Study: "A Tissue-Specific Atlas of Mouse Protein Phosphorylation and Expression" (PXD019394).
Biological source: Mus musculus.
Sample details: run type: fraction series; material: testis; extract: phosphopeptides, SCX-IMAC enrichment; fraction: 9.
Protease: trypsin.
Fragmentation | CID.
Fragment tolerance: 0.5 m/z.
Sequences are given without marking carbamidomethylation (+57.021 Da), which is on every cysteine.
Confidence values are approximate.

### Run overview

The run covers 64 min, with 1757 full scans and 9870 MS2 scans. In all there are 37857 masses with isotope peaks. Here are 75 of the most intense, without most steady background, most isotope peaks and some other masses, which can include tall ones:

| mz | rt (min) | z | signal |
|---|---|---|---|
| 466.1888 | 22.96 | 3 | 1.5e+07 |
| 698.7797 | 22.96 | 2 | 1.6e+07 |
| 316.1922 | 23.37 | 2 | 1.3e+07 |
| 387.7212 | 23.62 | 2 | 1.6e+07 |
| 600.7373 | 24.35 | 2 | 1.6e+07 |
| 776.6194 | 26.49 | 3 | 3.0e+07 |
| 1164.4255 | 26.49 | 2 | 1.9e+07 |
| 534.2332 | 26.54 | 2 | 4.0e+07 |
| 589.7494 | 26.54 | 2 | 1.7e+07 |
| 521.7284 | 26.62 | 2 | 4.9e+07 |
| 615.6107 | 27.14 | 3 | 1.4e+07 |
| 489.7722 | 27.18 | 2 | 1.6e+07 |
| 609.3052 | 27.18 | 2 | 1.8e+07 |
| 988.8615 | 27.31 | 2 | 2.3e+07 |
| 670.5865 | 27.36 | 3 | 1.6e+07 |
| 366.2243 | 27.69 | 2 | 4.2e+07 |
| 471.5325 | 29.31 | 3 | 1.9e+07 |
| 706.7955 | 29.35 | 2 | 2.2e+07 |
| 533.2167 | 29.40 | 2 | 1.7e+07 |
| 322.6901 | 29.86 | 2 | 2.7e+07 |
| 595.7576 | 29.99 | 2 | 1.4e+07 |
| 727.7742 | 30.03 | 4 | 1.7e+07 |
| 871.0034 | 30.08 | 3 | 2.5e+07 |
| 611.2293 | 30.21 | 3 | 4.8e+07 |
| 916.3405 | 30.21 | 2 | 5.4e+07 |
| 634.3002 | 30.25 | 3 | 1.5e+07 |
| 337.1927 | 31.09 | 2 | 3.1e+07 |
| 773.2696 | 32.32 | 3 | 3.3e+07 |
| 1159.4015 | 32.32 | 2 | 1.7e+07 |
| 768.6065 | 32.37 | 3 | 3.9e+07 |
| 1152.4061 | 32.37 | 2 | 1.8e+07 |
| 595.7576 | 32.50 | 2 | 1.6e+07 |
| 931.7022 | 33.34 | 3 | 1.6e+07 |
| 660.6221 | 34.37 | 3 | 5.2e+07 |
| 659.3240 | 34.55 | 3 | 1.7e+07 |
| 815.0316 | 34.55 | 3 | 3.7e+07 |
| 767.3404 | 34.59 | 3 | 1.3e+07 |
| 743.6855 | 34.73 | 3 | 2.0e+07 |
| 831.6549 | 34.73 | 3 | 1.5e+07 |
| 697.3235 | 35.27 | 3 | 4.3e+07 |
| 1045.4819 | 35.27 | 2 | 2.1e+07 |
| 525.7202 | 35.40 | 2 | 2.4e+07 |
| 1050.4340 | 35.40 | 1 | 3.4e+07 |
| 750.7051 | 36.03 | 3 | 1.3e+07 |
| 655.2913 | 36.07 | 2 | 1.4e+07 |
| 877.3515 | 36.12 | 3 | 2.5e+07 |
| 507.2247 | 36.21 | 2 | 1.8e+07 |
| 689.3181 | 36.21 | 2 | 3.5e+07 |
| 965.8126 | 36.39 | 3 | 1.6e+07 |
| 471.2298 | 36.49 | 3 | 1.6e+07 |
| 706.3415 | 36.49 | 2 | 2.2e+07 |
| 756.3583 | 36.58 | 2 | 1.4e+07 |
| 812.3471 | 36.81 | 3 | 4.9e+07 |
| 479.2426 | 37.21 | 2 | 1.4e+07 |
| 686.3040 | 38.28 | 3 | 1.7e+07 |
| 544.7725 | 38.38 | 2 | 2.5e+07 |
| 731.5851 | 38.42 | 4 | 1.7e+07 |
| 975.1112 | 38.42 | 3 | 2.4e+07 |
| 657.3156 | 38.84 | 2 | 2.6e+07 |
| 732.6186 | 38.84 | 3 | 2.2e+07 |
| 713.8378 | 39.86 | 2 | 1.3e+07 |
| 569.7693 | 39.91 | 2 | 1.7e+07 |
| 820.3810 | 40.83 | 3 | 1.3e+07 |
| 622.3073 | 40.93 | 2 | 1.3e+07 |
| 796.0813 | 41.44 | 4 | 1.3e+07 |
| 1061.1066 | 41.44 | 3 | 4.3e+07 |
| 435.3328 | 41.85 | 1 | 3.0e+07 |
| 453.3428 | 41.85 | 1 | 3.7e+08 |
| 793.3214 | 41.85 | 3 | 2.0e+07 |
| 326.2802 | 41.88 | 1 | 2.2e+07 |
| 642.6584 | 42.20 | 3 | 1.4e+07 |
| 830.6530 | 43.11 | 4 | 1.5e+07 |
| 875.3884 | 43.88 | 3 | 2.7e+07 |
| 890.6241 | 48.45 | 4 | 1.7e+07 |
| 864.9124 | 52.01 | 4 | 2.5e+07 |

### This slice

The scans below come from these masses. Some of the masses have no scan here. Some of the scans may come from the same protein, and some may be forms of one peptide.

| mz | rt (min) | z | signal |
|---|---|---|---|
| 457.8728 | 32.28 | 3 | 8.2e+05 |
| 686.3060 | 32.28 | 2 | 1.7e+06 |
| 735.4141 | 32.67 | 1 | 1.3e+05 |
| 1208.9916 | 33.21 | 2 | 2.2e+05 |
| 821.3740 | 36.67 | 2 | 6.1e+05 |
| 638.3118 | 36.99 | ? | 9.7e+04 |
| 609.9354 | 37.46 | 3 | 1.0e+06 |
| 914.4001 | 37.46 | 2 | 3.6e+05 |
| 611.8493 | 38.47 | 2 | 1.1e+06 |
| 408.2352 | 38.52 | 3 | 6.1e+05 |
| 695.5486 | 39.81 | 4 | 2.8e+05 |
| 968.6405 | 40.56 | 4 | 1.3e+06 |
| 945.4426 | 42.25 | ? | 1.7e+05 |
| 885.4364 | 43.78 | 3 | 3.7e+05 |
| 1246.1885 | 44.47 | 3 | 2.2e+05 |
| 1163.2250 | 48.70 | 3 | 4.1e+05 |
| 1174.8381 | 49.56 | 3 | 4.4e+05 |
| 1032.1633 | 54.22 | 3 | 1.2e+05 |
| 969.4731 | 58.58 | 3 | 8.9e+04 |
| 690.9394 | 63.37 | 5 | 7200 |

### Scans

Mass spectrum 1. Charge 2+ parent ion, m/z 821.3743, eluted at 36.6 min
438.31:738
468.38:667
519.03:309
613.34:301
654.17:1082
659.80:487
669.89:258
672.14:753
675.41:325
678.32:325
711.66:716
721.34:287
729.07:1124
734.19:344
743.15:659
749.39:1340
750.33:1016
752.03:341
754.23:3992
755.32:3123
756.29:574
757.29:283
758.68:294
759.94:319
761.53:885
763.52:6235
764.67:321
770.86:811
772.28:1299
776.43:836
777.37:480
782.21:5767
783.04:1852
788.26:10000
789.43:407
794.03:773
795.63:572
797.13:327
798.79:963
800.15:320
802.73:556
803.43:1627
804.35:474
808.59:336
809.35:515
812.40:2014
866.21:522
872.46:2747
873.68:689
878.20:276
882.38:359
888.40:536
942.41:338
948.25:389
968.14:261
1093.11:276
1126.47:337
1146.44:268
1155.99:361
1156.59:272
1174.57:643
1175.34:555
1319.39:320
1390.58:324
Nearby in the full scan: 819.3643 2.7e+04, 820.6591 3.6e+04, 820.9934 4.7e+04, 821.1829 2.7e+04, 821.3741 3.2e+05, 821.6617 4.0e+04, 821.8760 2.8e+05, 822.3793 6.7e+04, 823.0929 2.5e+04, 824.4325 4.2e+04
Ranking:
1. EKEESS[+79.9663]PPPISFSK [70%]
2. EKEES[+79.9663]SPPPISFSK [20%]
Source protein: EF-hand calcium-binding domain-containing protein 6 (Efcab6, Q6P1E8)
Fragment ions (best match):
468.38 y4
678.32 y6 +PI
872.46 y8 +PP
1126.47 y10 +SS[+79.9663]
1174.57 b10
672.14 b6-H3PO4
866.21 b8-H3PO4
1156.59 b10-H2O
1390.58 b12-H2O
772.28 p-H3PO4²⁺
812.40 p-H2O²⁺

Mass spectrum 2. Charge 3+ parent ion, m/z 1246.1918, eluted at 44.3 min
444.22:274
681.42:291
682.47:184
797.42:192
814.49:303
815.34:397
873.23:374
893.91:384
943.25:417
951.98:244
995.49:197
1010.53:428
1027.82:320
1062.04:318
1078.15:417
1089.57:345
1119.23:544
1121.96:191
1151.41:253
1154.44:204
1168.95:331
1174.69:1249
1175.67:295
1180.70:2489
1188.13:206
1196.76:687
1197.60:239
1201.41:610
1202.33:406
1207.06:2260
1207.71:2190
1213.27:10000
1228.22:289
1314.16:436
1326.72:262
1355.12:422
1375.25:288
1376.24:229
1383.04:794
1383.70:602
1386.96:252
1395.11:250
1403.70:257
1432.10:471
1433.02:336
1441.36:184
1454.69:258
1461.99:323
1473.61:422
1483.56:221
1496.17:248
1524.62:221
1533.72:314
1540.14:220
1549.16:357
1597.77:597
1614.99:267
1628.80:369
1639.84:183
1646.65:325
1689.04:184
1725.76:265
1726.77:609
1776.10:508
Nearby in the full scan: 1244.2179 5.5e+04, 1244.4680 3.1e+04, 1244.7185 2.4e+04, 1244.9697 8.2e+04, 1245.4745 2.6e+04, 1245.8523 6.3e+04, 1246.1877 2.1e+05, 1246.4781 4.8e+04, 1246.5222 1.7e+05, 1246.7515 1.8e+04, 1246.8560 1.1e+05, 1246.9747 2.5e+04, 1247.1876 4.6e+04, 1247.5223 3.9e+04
Ranking:
1. NAVGTEWDIPRNES[+79.9663]SDS[+79.9663]ALGDSESEDTGPDIRR as its M+1 isotope [25%]
2. NAVGTEWDIPRNESS[+79.9663]DS[+79.9663]ALGDSESEDTGPDIRR as its M+1 isotope [20%]
3. NAVGTEWDIPRNES[+79.9663]SDSALGDSES[+79.9663]EDTGPDIRR as its M+1 isotope [15%]
4. NAVGTEWDIPRNESS[+79.9663]DSALGDSES[+79.9663]EDTGPDIRR as its M+1 isotope [10%]
5. something else [30%]
Source protein: Folliculin-interacting protein 1 (Fnip1, Q68FD7), if the peptide is right
Fragment ions (best match):
444.22 y3 +IRR
814.49 y7
681.42 y12²⁺
1432.10 y25²⁺
1207.71 y32³⁺
873.23 b8
1628.80 y15-H2O
893.91 y17-H3PO4²⁺
1326.72 y24-H3PO4²⁺
1383.04 y25-H3PO4²⁺
1355.12 b25-H3PO4²⁺
1540.14 b29-H3PO4²⁺
1597.77 b30-H3PO4²⁺
1213.27 p-H3PO4³⁺

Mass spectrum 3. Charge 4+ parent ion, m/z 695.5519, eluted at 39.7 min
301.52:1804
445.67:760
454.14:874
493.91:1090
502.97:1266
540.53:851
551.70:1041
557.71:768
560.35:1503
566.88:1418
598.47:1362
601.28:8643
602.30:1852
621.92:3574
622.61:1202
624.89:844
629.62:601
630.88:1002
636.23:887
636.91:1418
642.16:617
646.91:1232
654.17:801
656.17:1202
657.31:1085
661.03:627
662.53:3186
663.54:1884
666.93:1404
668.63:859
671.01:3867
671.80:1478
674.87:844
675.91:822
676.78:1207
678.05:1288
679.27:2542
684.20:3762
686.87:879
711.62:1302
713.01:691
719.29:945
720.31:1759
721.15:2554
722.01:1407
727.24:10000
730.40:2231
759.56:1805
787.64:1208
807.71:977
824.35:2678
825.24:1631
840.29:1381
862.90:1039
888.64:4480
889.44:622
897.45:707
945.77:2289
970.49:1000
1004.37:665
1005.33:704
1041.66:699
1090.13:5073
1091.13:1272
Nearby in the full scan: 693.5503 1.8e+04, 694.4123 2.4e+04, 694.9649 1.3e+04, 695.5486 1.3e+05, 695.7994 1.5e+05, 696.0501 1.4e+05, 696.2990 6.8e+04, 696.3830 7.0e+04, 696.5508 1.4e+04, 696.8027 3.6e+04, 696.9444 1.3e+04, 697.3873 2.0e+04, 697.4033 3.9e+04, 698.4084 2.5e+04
Ranking:
1. SRS[+79.9663]HPCT[+79.9663]PVGTPPLQNCEPIESR [30%]
2. S[+79.9663]RSHPCT[+79.9663]PVGTPPLQNCEPIESR [20%]
3. SRSHPCT[+79.9663]PVGT[+79.9663]PPLQNCEPIESR [20%]
4. S[+79.9663]RS[+79.9663]HPCTPVGTPPLQNCEPIESR [10%]
5. something else [20%]
Source protein: EF-hand calcium-binding domain-containing protein 6 (Efcab6, Q6P1E8), if the peptide is right
Fragment ions (best match):
601.28 y5
730.40 y6 +E
445.67 y7²⁺ +C
1004.37 y8 +N
502.97 y8²⁺
566.88 y9²⁺ +Q
720.31 y12²⁺ +PPL
897.45 y16²⁺
824.35 b14²⁺
888.64 b15²⁺ +Q
945.77 b16²⁺ +N
630.88 b16³⁺
684.20 b17³⁺ +C
1090.13 b18²⁺ +E
727.24 b18³⁺
621.92 b11-H3PO4²⁺
719.29 b12²⁺ or b13-H3PO4²⁺
602.30 y5 13C

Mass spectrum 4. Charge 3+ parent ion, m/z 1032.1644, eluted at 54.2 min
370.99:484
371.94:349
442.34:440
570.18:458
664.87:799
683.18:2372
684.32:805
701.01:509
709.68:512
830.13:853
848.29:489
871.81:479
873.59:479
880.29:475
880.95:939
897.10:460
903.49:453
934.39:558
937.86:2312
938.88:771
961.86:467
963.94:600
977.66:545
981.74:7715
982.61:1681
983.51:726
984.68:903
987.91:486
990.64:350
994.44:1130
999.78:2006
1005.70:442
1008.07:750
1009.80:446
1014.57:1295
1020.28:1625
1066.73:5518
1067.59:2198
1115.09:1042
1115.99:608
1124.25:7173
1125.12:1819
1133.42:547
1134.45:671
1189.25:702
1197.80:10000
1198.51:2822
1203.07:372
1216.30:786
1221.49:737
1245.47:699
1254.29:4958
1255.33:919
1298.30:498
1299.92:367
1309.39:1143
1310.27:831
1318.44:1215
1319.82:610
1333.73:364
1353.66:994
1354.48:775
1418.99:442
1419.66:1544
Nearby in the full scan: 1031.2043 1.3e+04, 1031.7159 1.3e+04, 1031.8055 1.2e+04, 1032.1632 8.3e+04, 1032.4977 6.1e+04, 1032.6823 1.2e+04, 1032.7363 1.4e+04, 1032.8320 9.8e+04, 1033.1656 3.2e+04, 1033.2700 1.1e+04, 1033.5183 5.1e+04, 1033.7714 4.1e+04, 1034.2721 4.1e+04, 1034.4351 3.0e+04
Ranking:
1. EQMAQLFDGLSDTQSDGLTAEDVQALRR [99%]
Source protein: Sperm-associated antigen 1 (Spag1, Q80ZX8)
Fragment ions:
664.87 y12²⁺
830.13 y15²⁺ +QSD
880.95 y16²⁺ +T
937.86 y17²⁺ +D
981.74 y18²⁺ +S
1066.73 y20²⁺ +GL
1124.25 y21²⁺ +D
1197.80 y22²⁺ +F
1254.29 y23²⁺ +L
1318.44 y24²⁺ +Q
1353.66 y25²⁺ +A
848.29 b7
1020.28 b9 +DG
1133.42 b10 +L
1115.09 y21-H2O²⁺
1309.39 y24-H2O²⁺
570.18 b5-H2O
683.18 b6-H2O
1419.66 b13-NH3 or y26²⁺

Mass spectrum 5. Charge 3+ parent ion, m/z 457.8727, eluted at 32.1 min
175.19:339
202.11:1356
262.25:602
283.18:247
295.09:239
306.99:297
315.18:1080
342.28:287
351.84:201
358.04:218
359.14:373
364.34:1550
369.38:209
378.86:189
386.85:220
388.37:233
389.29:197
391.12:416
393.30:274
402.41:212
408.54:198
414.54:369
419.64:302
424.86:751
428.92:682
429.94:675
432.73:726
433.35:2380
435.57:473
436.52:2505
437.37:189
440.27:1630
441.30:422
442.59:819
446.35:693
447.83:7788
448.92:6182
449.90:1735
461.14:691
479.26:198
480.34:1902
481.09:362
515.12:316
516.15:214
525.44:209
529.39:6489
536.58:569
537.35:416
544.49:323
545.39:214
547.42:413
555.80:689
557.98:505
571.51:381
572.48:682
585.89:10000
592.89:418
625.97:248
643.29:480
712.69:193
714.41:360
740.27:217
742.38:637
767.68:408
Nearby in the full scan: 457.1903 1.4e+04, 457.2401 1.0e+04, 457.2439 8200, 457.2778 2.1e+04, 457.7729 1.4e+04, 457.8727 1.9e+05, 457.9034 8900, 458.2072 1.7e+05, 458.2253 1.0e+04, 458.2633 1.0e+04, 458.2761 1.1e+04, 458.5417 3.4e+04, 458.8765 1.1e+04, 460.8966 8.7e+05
Ranking:
1. SNLYS[+79.9663]PPRDSR [98%]
Source protein: EF-hand calcium-binding domain-containing protein 6 (Efcab6, Q6P1E8)
Fragment ions:
175.19 y1 +R
262.25 y2 +S
364.34 y6²⁺
447.83 y7²⁺ +S[+79.9663]
529.39 y8²⁺ +Y
585.89 y9²⁺ +L
202.11 b2 +SN
315.18 b3 +L
742.38 b6 +YS[+79.9663]P
480.34 y8-H3PO4²⁺

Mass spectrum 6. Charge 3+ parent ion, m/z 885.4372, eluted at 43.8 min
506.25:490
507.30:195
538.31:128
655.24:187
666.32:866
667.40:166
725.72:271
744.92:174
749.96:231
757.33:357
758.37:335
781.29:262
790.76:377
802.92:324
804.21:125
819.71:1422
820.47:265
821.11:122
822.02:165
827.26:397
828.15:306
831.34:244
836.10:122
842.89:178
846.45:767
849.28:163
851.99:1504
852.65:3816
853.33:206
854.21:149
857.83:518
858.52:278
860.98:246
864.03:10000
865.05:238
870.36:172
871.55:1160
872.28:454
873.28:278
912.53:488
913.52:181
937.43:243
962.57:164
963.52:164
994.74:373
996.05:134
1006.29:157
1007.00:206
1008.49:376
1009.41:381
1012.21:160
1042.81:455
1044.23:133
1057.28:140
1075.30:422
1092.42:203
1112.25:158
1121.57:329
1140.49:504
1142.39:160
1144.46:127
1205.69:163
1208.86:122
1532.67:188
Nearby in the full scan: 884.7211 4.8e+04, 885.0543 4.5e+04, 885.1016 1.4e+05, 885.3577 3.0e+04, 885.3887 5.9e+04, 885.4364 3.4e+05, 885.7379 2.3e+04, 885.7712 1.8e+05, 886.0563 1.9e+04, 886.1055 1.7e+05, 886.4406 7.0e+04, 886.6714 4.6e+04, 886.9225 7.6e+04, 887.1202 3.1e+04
Ranking:
1. [+43.0058]-SYGRPPPDVEGM[+15.9949]TSLKVDNLTYR [35%]
2. something else [65%]
Source protein: Serine/arginine-rich splicing factor 2 (Srsf2, Q62093), if the peptide is right
Fragment ions:
666.32 y5
1008.49 y8 +KVD
1121.57 y9 +L
757.33 y13²⁺
871.55 y15²⁺ +VE
937.43 b17²⁺
667.40 y5 13C

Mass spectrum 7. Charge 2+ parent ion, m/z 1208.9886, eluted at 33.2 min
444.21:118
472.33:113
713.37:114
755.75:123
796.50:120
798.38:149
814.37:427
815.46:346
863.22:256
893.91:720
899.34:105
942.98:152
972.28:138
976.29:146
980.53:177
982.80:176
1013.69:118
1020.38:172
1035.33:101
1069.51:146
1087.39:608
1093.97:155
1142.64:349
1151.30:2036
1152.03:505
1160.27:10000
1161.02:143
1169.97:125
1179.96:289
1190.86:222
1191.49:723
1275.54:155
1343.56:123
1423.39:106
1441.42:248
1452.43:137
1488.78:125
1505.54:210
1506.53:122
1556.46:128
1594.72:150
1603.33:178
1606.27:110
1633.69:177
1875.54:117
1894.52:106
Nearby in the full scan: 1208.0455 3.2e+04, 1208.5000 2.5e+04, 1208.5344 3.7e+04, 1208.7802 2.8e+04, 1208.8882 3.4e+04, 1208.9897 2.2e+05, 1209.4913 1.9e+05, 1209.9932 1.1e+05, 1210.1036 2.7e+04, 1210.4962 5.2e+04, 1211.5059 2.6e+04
Ranking:
1. NESSDSALGDSES[+79.9663]EDTGPDIRR [45%]
2. NESSDSALGDS[+79.9663]ESEDTGPDIRR [40%]
3. NESSDSALGDSESEDT[+79.9663]GPDIRR [5%]
Source protein: Folliculin-interacting protein 1 (Fnip1, Q68FD7)
Fragment ions (best match):
814.37 y7
1441.42 y12
1087.39 y20²⁺
1152.03 y21²⁺ +E
1343.56 y12-H3PO4
893.91 y17-H3PO4²⁺
1505.54 b15-H3PO4
1875.54 b19-H3PO4
1160.27 p-H3PO4²⁺
1506.53 b15-H3PO4 13C

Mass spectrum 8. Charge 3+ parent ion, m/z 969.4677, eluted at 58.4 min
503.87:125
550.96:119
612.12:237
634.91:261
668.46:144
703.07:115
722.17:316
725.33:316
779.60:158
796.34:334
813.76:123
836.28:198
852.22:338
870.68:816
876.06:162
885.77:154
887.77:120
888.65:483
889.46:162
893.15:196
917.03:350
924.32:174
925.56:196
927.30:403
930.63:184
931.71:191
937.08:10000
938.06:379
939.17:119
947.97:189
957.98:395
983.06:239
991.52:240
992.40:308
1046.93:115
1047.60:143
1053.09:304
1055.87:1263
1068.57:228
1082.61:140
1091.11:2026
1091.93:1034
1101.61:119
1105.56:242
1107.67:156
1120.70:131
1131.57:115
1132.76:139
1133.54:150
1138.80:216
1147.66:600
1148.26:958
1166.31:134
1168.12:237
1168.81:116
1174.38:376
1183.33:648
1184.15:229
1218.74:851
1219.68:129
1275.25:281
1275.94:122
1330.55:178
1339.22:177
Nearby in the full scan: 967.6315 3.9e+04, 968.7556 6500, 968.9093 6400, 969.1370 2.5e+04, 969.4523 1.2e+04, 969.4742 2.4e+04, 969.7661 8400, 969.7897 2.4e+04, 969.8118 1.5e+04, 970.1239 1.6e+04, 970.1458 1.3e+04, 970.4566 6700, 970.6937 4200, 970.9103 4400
Ranking:
1. VEQIAAIAQELNELDYYDSHNVNTR as its M+1 isotope [80%]
2. something else [20%]
Source protein: Alpha-actinin-4 (Actn4, P57780), if the peptide is right
Fragment ions:
1105.56 y9
634.91 y10²⁺ +Y
870.68 y14²⁺
991.52 y16²⁺ +EL
1055.87 y17²⁺ +Q
1091.11 y18²⁺ +A
1147.66 y19²⁺ +I
1218.74 y21²⁺ +AA
1275.25 y22²⁺ +I
612.12 b6
725.33 b7 +I
796.34 b8 +A

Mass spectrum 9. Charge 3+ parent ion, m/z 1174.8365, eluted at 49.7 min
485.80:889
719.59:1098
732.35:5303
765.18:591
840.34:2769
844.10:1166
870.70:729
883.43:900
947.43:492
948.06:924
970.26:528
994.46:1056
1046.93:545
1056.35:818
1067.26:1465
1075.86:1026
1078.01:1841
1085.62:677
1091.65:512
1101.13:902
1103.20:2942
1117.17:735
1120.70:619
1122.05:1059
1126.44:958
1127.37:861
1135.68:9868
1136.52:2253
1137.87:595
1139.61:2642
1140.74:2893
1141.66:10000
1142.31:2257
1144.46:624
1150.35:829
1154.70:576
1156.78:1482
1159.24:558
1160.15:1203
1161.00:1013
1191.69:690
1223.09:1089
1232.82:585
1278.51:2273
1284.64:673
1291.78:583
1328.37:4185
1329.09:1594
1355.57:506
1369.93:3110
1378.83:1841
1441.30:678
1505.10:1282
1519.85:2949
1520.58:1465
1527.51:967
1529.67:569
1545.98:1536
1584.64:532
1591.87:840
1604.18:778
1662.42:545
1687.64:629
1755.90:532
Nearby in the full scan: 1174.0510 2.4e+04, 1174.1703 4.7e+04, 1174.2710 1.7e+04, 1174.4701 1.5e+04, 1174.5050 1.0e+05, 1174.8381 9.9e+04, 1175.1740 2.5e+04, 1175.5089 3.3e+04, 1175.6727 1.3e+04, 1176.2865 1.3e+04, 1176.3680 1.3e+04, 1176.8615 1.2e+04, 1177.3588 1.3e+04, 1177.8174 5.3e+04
Ranking: unknown

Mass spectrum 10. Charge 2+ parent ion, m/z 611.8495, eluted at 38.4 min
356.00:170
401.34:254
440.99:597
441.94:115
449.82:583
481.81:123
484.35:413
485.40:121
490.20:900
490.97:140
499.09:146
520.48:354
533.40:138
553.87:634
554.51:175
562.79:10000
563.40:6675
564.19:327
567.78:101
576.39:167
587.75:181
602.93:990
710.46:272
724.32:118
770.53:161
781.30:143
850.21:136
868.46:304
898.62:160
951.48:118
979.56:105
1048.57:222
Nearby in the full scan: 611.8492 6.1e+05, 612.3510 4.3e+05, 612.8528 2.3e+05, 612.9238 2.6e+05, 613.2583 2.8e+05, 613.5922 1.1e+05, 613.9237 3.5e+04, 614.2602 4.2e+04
Ranking:
1. LLQSAKT[+79.9663]ILR [98%]
Source protein: Eukaryotic elongation factor 2 kinase (Eef2k, O08796)
Fragment ions:
401.34 y3 +ILR
710.46 y5 +KT[+79.9663]
868.46 y7 +SA
1048.57 b9
484.35 y4-H3PO4
770.53 y7-H3PO4
898.62 y8-H3PO4
449.82 y8-H3PO4²⁺
490.20 y8-H2O²⁺ or y8-NH3²⁺
562.79 p-H3PO4²⁺
602.93 p-H2O²⁺
485.40 y4-H3PO4 13C

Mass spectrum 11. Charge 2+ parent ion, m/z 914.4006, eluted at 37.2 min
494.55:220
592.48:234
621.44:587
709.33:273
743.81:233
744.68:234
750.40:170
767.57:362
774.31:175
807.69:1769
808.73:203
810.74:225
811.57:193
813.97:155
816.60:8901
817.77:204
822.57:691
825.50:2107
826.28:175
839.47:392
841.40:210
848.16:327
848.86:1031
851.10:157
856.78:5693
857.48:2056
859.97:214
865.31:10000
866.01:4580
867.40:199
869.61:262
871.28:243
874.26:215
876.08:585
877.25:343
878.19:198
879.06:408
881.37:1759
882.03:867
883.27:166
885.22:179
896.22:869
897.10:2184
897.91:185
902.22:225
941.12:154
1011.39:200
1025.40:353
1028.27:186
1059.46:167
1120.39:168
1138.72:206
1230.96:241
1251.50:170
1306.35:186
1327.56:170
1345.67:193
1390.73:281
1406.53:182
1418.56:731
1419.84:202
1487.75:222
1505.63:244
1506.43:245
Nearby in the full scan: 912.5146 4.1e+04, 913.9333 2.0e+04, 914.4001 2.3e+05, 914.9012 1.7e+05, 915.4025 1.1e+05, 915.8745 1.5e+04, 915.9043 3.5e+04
Ranking:
1. NKS[+79.9663]S[+79.9663]LLFKESEETR [99%]
Source protein: Folliculin-interacting protein 1 (Fnip1, Q68FD7)
Fragment ions:
621.44 y5
1025.40 y8 +FKE
1418.56 y11 +S[+79.9663]LL
857.48 y13²⁺ +KS[+79.9663]
1487.75 y12-H3PO4
848.86 y13-H2O²⁺ or y13-NH3²⁺
865.31 p-H3PO4²⁺

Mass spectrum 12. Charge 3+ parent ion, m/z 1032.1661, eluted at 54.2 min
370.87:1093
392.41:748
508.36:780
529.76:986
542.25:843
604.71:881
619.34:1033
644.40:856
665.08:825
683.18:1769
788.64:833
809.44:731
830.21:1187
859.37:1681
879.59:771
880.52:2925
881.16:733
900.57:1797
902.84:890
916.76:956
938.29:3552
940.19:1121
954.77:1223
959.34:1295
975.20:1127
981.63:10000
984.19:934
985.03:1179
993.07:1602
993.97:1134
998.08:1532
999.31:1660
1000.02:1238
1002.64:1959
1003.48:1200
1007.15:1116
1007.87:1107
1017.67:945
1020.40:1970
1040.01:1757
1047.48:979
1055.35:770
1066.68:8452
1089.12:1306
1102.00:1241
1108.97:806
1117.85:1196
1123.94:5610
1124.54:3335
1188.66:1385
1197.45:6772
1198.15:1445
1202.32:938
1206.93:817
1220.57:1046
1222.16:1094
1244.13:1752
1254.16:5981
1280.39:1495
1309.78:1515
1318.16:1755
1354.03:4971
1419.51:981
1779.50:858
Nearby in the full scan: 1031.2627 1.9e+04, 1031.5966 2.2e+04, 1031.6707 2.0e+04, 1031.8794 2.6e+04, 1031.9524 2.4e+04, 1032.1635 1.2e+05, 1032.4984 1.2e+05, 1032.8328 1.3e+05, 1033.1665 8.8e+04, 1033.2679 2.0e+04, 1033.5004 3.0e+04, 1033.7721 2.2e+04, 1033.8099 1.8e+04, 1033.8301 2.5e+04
Same precursor as scan 4 and at about the same time. The peaks in common include that scan's y17²⁺, y18²⁺, y20²⁺, y21²⁺, y22²⁺, y23²⁺, y24²⁺ and y25²⁺.
Ranking:
1. EQMAQLFDGLSDTQSDGLTAEDVQALRR [99%]
Source protein: Sperm-associated antigen 1 (Spag1, Q80ZX8)
Fragment ions:
665.08 y12²⁺
830.21 y15²⁺ +QSD
880.52 y16²⁺ +T
938.29 y17²⁺ +D
981.63 y18²⁺ +S
1066.68 y20²⁺ +GL
1123.94 y21²⁺ +D
1197.45 y22²⁺ +F
1254.16 y23²⁺ +L
1318.16 y24²⁺ +Q
879.59 y24³⁺
1354.03 y25²⁺ +A
1020.40 b9
1220.57 b11 +LS
1055.35 b20²⁺
1188.66 y22-H2O²⁺
683.18 b6-H2O
1419.51 y26²⁺ or b13-NH3

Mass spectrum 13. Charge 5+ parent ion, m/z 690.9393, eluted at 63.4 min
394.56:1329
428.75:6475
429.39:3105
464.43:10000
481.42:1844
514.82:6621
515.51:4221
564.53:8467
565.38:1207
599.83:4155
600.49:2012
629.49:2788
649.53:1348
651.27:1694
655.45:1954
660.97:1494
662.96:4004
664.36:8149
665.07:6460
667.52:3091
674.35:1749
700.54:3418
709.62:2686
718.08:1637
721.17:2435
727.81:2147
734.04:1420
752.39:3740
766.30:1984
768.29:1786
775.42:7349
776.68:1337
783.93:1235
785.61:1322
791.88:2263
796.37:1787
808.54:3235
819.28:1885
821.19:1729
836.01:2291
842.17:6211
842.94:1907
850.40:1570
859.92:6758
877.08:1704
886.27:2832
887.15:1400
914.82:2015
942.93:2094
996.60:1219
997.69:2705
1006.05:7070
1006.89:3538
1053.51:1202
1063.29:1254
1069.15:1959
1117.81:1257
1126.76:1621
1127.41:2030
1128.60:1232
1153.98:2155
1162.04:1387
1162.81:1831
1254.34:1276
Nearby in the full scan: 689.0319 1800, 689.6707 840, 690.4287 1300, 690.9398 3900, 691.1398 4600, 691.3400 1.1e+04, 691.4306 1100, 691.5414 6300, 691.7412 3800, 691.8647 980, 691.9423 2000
Ranking:
1. AEKTS[+79.9663]PTPSVFVELGEEELEAVTARPEAVER [50%]
2. AEKTSPT[+79.9663]PSVFVELGEEELEAVTARPEAVER [30%]
3. AEKTSPTPS[+79.9663]VFVELGEEELEAVTARPEAVER [10%]
4. AEKT[+79.9663]SPTPSVFVELGEEELEAVTARPEAVER [5%]
Source protein: Bcl-2-like protein 13 (Bcl2l13, P59017)
Fragment ions (best match):
700.54 y6
428.75 y7²⁺ +R
464.43 y8²⁺ +A
514.82 y9²⁺ +T
599.83 y11²⁺ +AV
664.36 y12²⁺ +E
721.17 y13²⁺ +L
785.61 y14²⁺ +E
850.40 y15²⁺ +E
914.82 y16²⁺ +E
942.93 y17²⁺ +G
886.27 y24³⁺
662.96 b12²⁺
783.93 b14²⁺ +EL
877.08 b16²⁺ +GE
1006.05 b18²⁺ +EE
1162.81 b21²⁺ +LEA
1053.51 b19-H2O²⁺
564.53 b11-H3PO4²⁺ or y10²⁺

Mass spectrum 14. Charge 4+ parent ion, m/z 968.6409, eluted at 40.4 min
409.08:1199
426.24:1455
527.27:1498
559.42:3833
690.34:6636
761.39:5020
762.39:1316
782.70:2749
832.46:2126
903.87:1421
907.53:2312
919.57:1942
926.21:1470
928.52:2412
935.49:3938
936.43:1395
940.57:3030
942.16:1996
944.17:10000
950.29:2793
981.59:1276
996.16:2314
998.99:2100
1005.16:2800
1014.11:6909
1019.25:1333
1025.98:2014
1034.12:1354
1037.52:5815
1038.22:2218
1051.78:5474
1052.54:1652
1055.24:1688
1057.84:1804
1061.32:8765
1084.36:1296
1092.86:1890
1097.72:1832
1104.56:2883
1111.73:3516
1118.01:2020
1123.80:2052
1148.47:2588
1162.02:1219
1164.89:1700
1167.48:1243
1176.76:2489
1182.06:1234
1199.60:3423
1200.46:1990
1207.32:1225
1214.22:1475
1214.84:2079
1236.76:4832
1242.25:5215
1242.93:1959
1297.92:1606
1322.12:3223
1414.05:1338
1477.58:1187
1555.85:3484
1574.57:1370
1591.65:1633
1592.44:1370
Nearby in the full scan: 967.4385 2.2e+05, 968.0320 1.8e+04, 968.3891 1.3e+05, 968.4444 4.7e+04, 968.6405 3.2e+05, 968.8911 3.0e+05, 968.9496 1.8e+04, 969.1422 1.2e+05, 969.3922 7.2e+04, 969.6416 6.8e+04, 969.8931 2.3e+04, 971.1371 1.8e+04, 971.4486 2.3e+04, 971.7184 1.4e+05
Ranking:
1. MVIEEVENS[+79.9663]GDEGGKGS[+79.9663]ADEREDGGSDEAAMGNIQK as its M+1 isotope [45%]
2. MVIEEVENS[+79.9663]GDEGGKGSADEREDGGS[+79.9663]DEAAMGNIQK as its M+1 isotope [20%]
3. MVIEEVENSGDEGGKGS[+79.9663]ADEREDGGS[+79.9663]DEAAMGNIQK as its M+1 isotope [10%]
4. MVIEEVEN[+0.9840]S[+79.9663]GDEGGKGS[+79.9663]ADEREDGGSDEAAMGNIQK [10%]
Source protein: Sperm-associated antigen 1 (Spag1, Q80ZX8)
Fragment ions (best match):
559.42 y5
690.34 y6 +M
761.39 y7 +A
832.46 y8 +A
782.70 y22³⁺
1176.76 y33³⁺
1097.72 b20²⁺
1297.92 b23²⁺ +RED
1014.11 b28³⁺
1555.85 b29²⁺ +A
1037.52 b29³⁺
1061.32 b30³⁺ +A
1162.02 b33³⁺ +MGN
1199.60 b34³⁺ +I
1242.25 b35³⁺ +Q
944.17 p-H3PO4⁴⁺
762.39 y7 13C

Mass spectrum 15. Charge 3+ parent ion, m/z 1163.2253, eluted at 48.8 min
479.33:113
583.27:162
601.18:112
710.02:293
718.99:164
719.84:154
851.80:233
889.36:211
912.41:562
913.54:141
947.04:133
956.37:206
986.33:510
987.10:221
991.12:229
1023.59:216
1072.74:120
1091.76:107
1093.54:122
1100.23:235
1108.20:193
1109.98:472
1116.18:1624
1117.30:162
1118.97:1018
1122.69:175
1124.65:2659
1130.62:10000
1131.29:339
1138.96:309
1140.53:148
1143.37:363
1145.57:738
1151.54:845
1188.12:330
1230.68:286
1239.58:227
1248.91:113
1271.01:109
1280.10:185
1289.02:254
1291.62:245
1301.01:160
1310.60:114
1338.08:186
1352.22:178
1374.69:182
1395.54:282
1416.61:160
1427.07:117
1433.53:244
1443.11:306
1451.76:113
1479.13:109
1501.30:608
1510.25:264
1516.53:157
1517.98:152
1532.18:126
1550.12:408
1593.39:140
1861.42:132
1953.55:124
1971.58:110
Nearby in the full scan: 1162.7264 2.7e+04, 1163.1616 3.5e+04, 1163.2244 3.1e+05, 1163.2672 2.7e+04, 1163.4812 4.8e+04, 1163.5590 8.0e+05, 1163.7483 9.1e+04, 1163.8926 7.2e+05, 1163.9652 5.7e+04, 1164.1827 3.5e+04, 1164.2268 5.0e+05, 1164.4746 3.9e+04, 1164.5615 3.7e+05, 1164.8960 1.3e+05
Ranking:
1. [+42.0106]-SYGRPPPDVEGMTSLKVDNLTYRTS[+79.9663]PDTLR [55%]
2. [+42.0106]-SYGRPPPDVEGMTSLKVDNLT[+79.9663]YRTSPDTLR [15%]
3. [+42.0106]-SYGRPPPDVEGMTS[+79.9663]LKVDNLTYRTSPDTLR [5%]
4. something else [25%]
Source protein: Serine/arginine-rich splicing factor 2 (Srsf2, Q62093), if the peptide is right
Fragment ions (best match):
1289.02 y22²⁺
912.41 b8
1100.23 b20²⁺
1550.12 b27²⁺
710.02 y12-H3PO4²⁺
1395.54 b25-H3PO4²⁺
1501.30 b27-H3PO4²⁺
1130.62 p-H3PO4³⁺
913.54 b8 13C

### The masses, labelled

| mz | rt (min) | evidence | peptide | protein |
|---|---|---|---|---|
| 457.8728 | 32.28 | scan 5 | SNLYS[+79.9663]PPRDSR | Efcab6 |
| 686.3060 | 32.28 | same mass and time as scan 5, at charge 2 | SNLYS[+79.9663]PPRDSR | Efcab6 |
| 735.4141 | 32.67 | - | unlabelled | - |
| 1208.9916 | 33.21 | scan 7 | NESSDSALGDSES[+79.9663]EDTGPDIRR (site uncertain) | Fnip1 |
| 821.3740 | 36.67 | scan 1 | EKEESS[+79.9663]PPPISFSK (site uncertain) | Efcab6 |
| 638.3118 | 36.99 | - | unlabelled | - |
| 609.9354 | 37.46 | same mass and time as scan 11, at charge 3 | NKS[+79.9663]S[+79.9663]LLFKESEETR | Fnip1 |
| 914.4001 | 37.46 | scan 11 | NKS[+79.9663]S[+79.9663]LLFKESEETR | Fnip1 |
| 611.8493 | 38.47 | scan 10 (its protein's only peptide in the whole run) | LLQSAKT[+79.9663]ILR | Eef2k (rests on one peptide) |
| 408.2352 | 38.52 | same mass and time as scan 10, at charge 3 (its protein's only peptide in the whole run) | LLQSAKT[+79.9663]ILR | Eef2k (rests on one peptide) |
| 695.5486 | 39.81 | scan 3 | SRS[+79.9663]HPCT[+79.9663]PVGTPPLQNCEPIESR (only a guess) | Efcab6, if the peptide is right |
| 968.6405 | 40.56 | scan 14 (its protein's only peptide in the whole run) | MVIEEVENS[+79.9663]GDEGGKGS[+79.9663]ADEREDGGSDEAAMGNIQK as its M+1 isotope (modification uncertain) | Spag1 (rests on one peptide) |
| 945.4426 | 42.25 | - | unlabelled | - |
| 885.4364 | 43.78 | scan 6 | [+43.0058]-SYGRPPPDVEGM[+15.9949]TSLKVDNLTYR (only a guess) | Srsf2, if the peptide is right |
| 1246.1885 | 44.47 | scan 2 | NAVGTEWDIPRNES[+79.9663]SDS[+79.9663]ALGDSESEDTGPDIRR as its M+1 isotope (only a guess) | Fnip1, if the peptide is right |
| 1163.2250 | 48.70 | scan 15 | [+42.0106]-SYGRPPPDVEGMTSLKVDNLTYRTS[+79.9663]PDTLR (uncertain) | Srsf2, if the peptide is right |
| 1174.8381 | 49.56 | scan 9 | unlabelled | - |
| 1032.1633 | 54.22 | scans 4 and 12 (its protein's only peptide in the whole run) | EQMAQLFDGLSDTQSDGLTAEDVQALRR | Spag1 (rests on one peptide) |
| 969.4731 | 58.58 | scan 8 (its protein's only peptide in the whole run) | VEQIAAIAQELNELDYYDSHNVNTR as its M+1 isotope (uncertain) | Actn4, if the peptide is right (rests on one peptide) |
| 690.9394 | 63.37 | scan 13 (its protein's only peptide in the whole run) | AEKTS[+79.9663]PTPSVFVELGEEELEAVTARPEAVER (site uncertain) | Bcl2l13 (rests on one peptide) |

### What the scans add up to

- Scans 1 and 5: 2 peptides of EF-hand calcium-binding domain-containing protein 6 (Efcab6, Q6P1E8). These scans cover residues 1057-1070 and 1294-1304 of its 1516 residues. Scan 3 may belong here too.
- Scans 4, 12 and 14: 2 peptides of Sperm-associated antigen 1 (Spag1, Q80ZX8). These scans cover residues 343-378 and 870-897 of its 901 residues.
- Scans 7 and 11: 2 peptides of Folliculin-interacting protein 1 (Fnip1, Q68FD7). These scans cover residues 591-604 and 935-956 of its 1165 residues. Scan 2 may belong here too.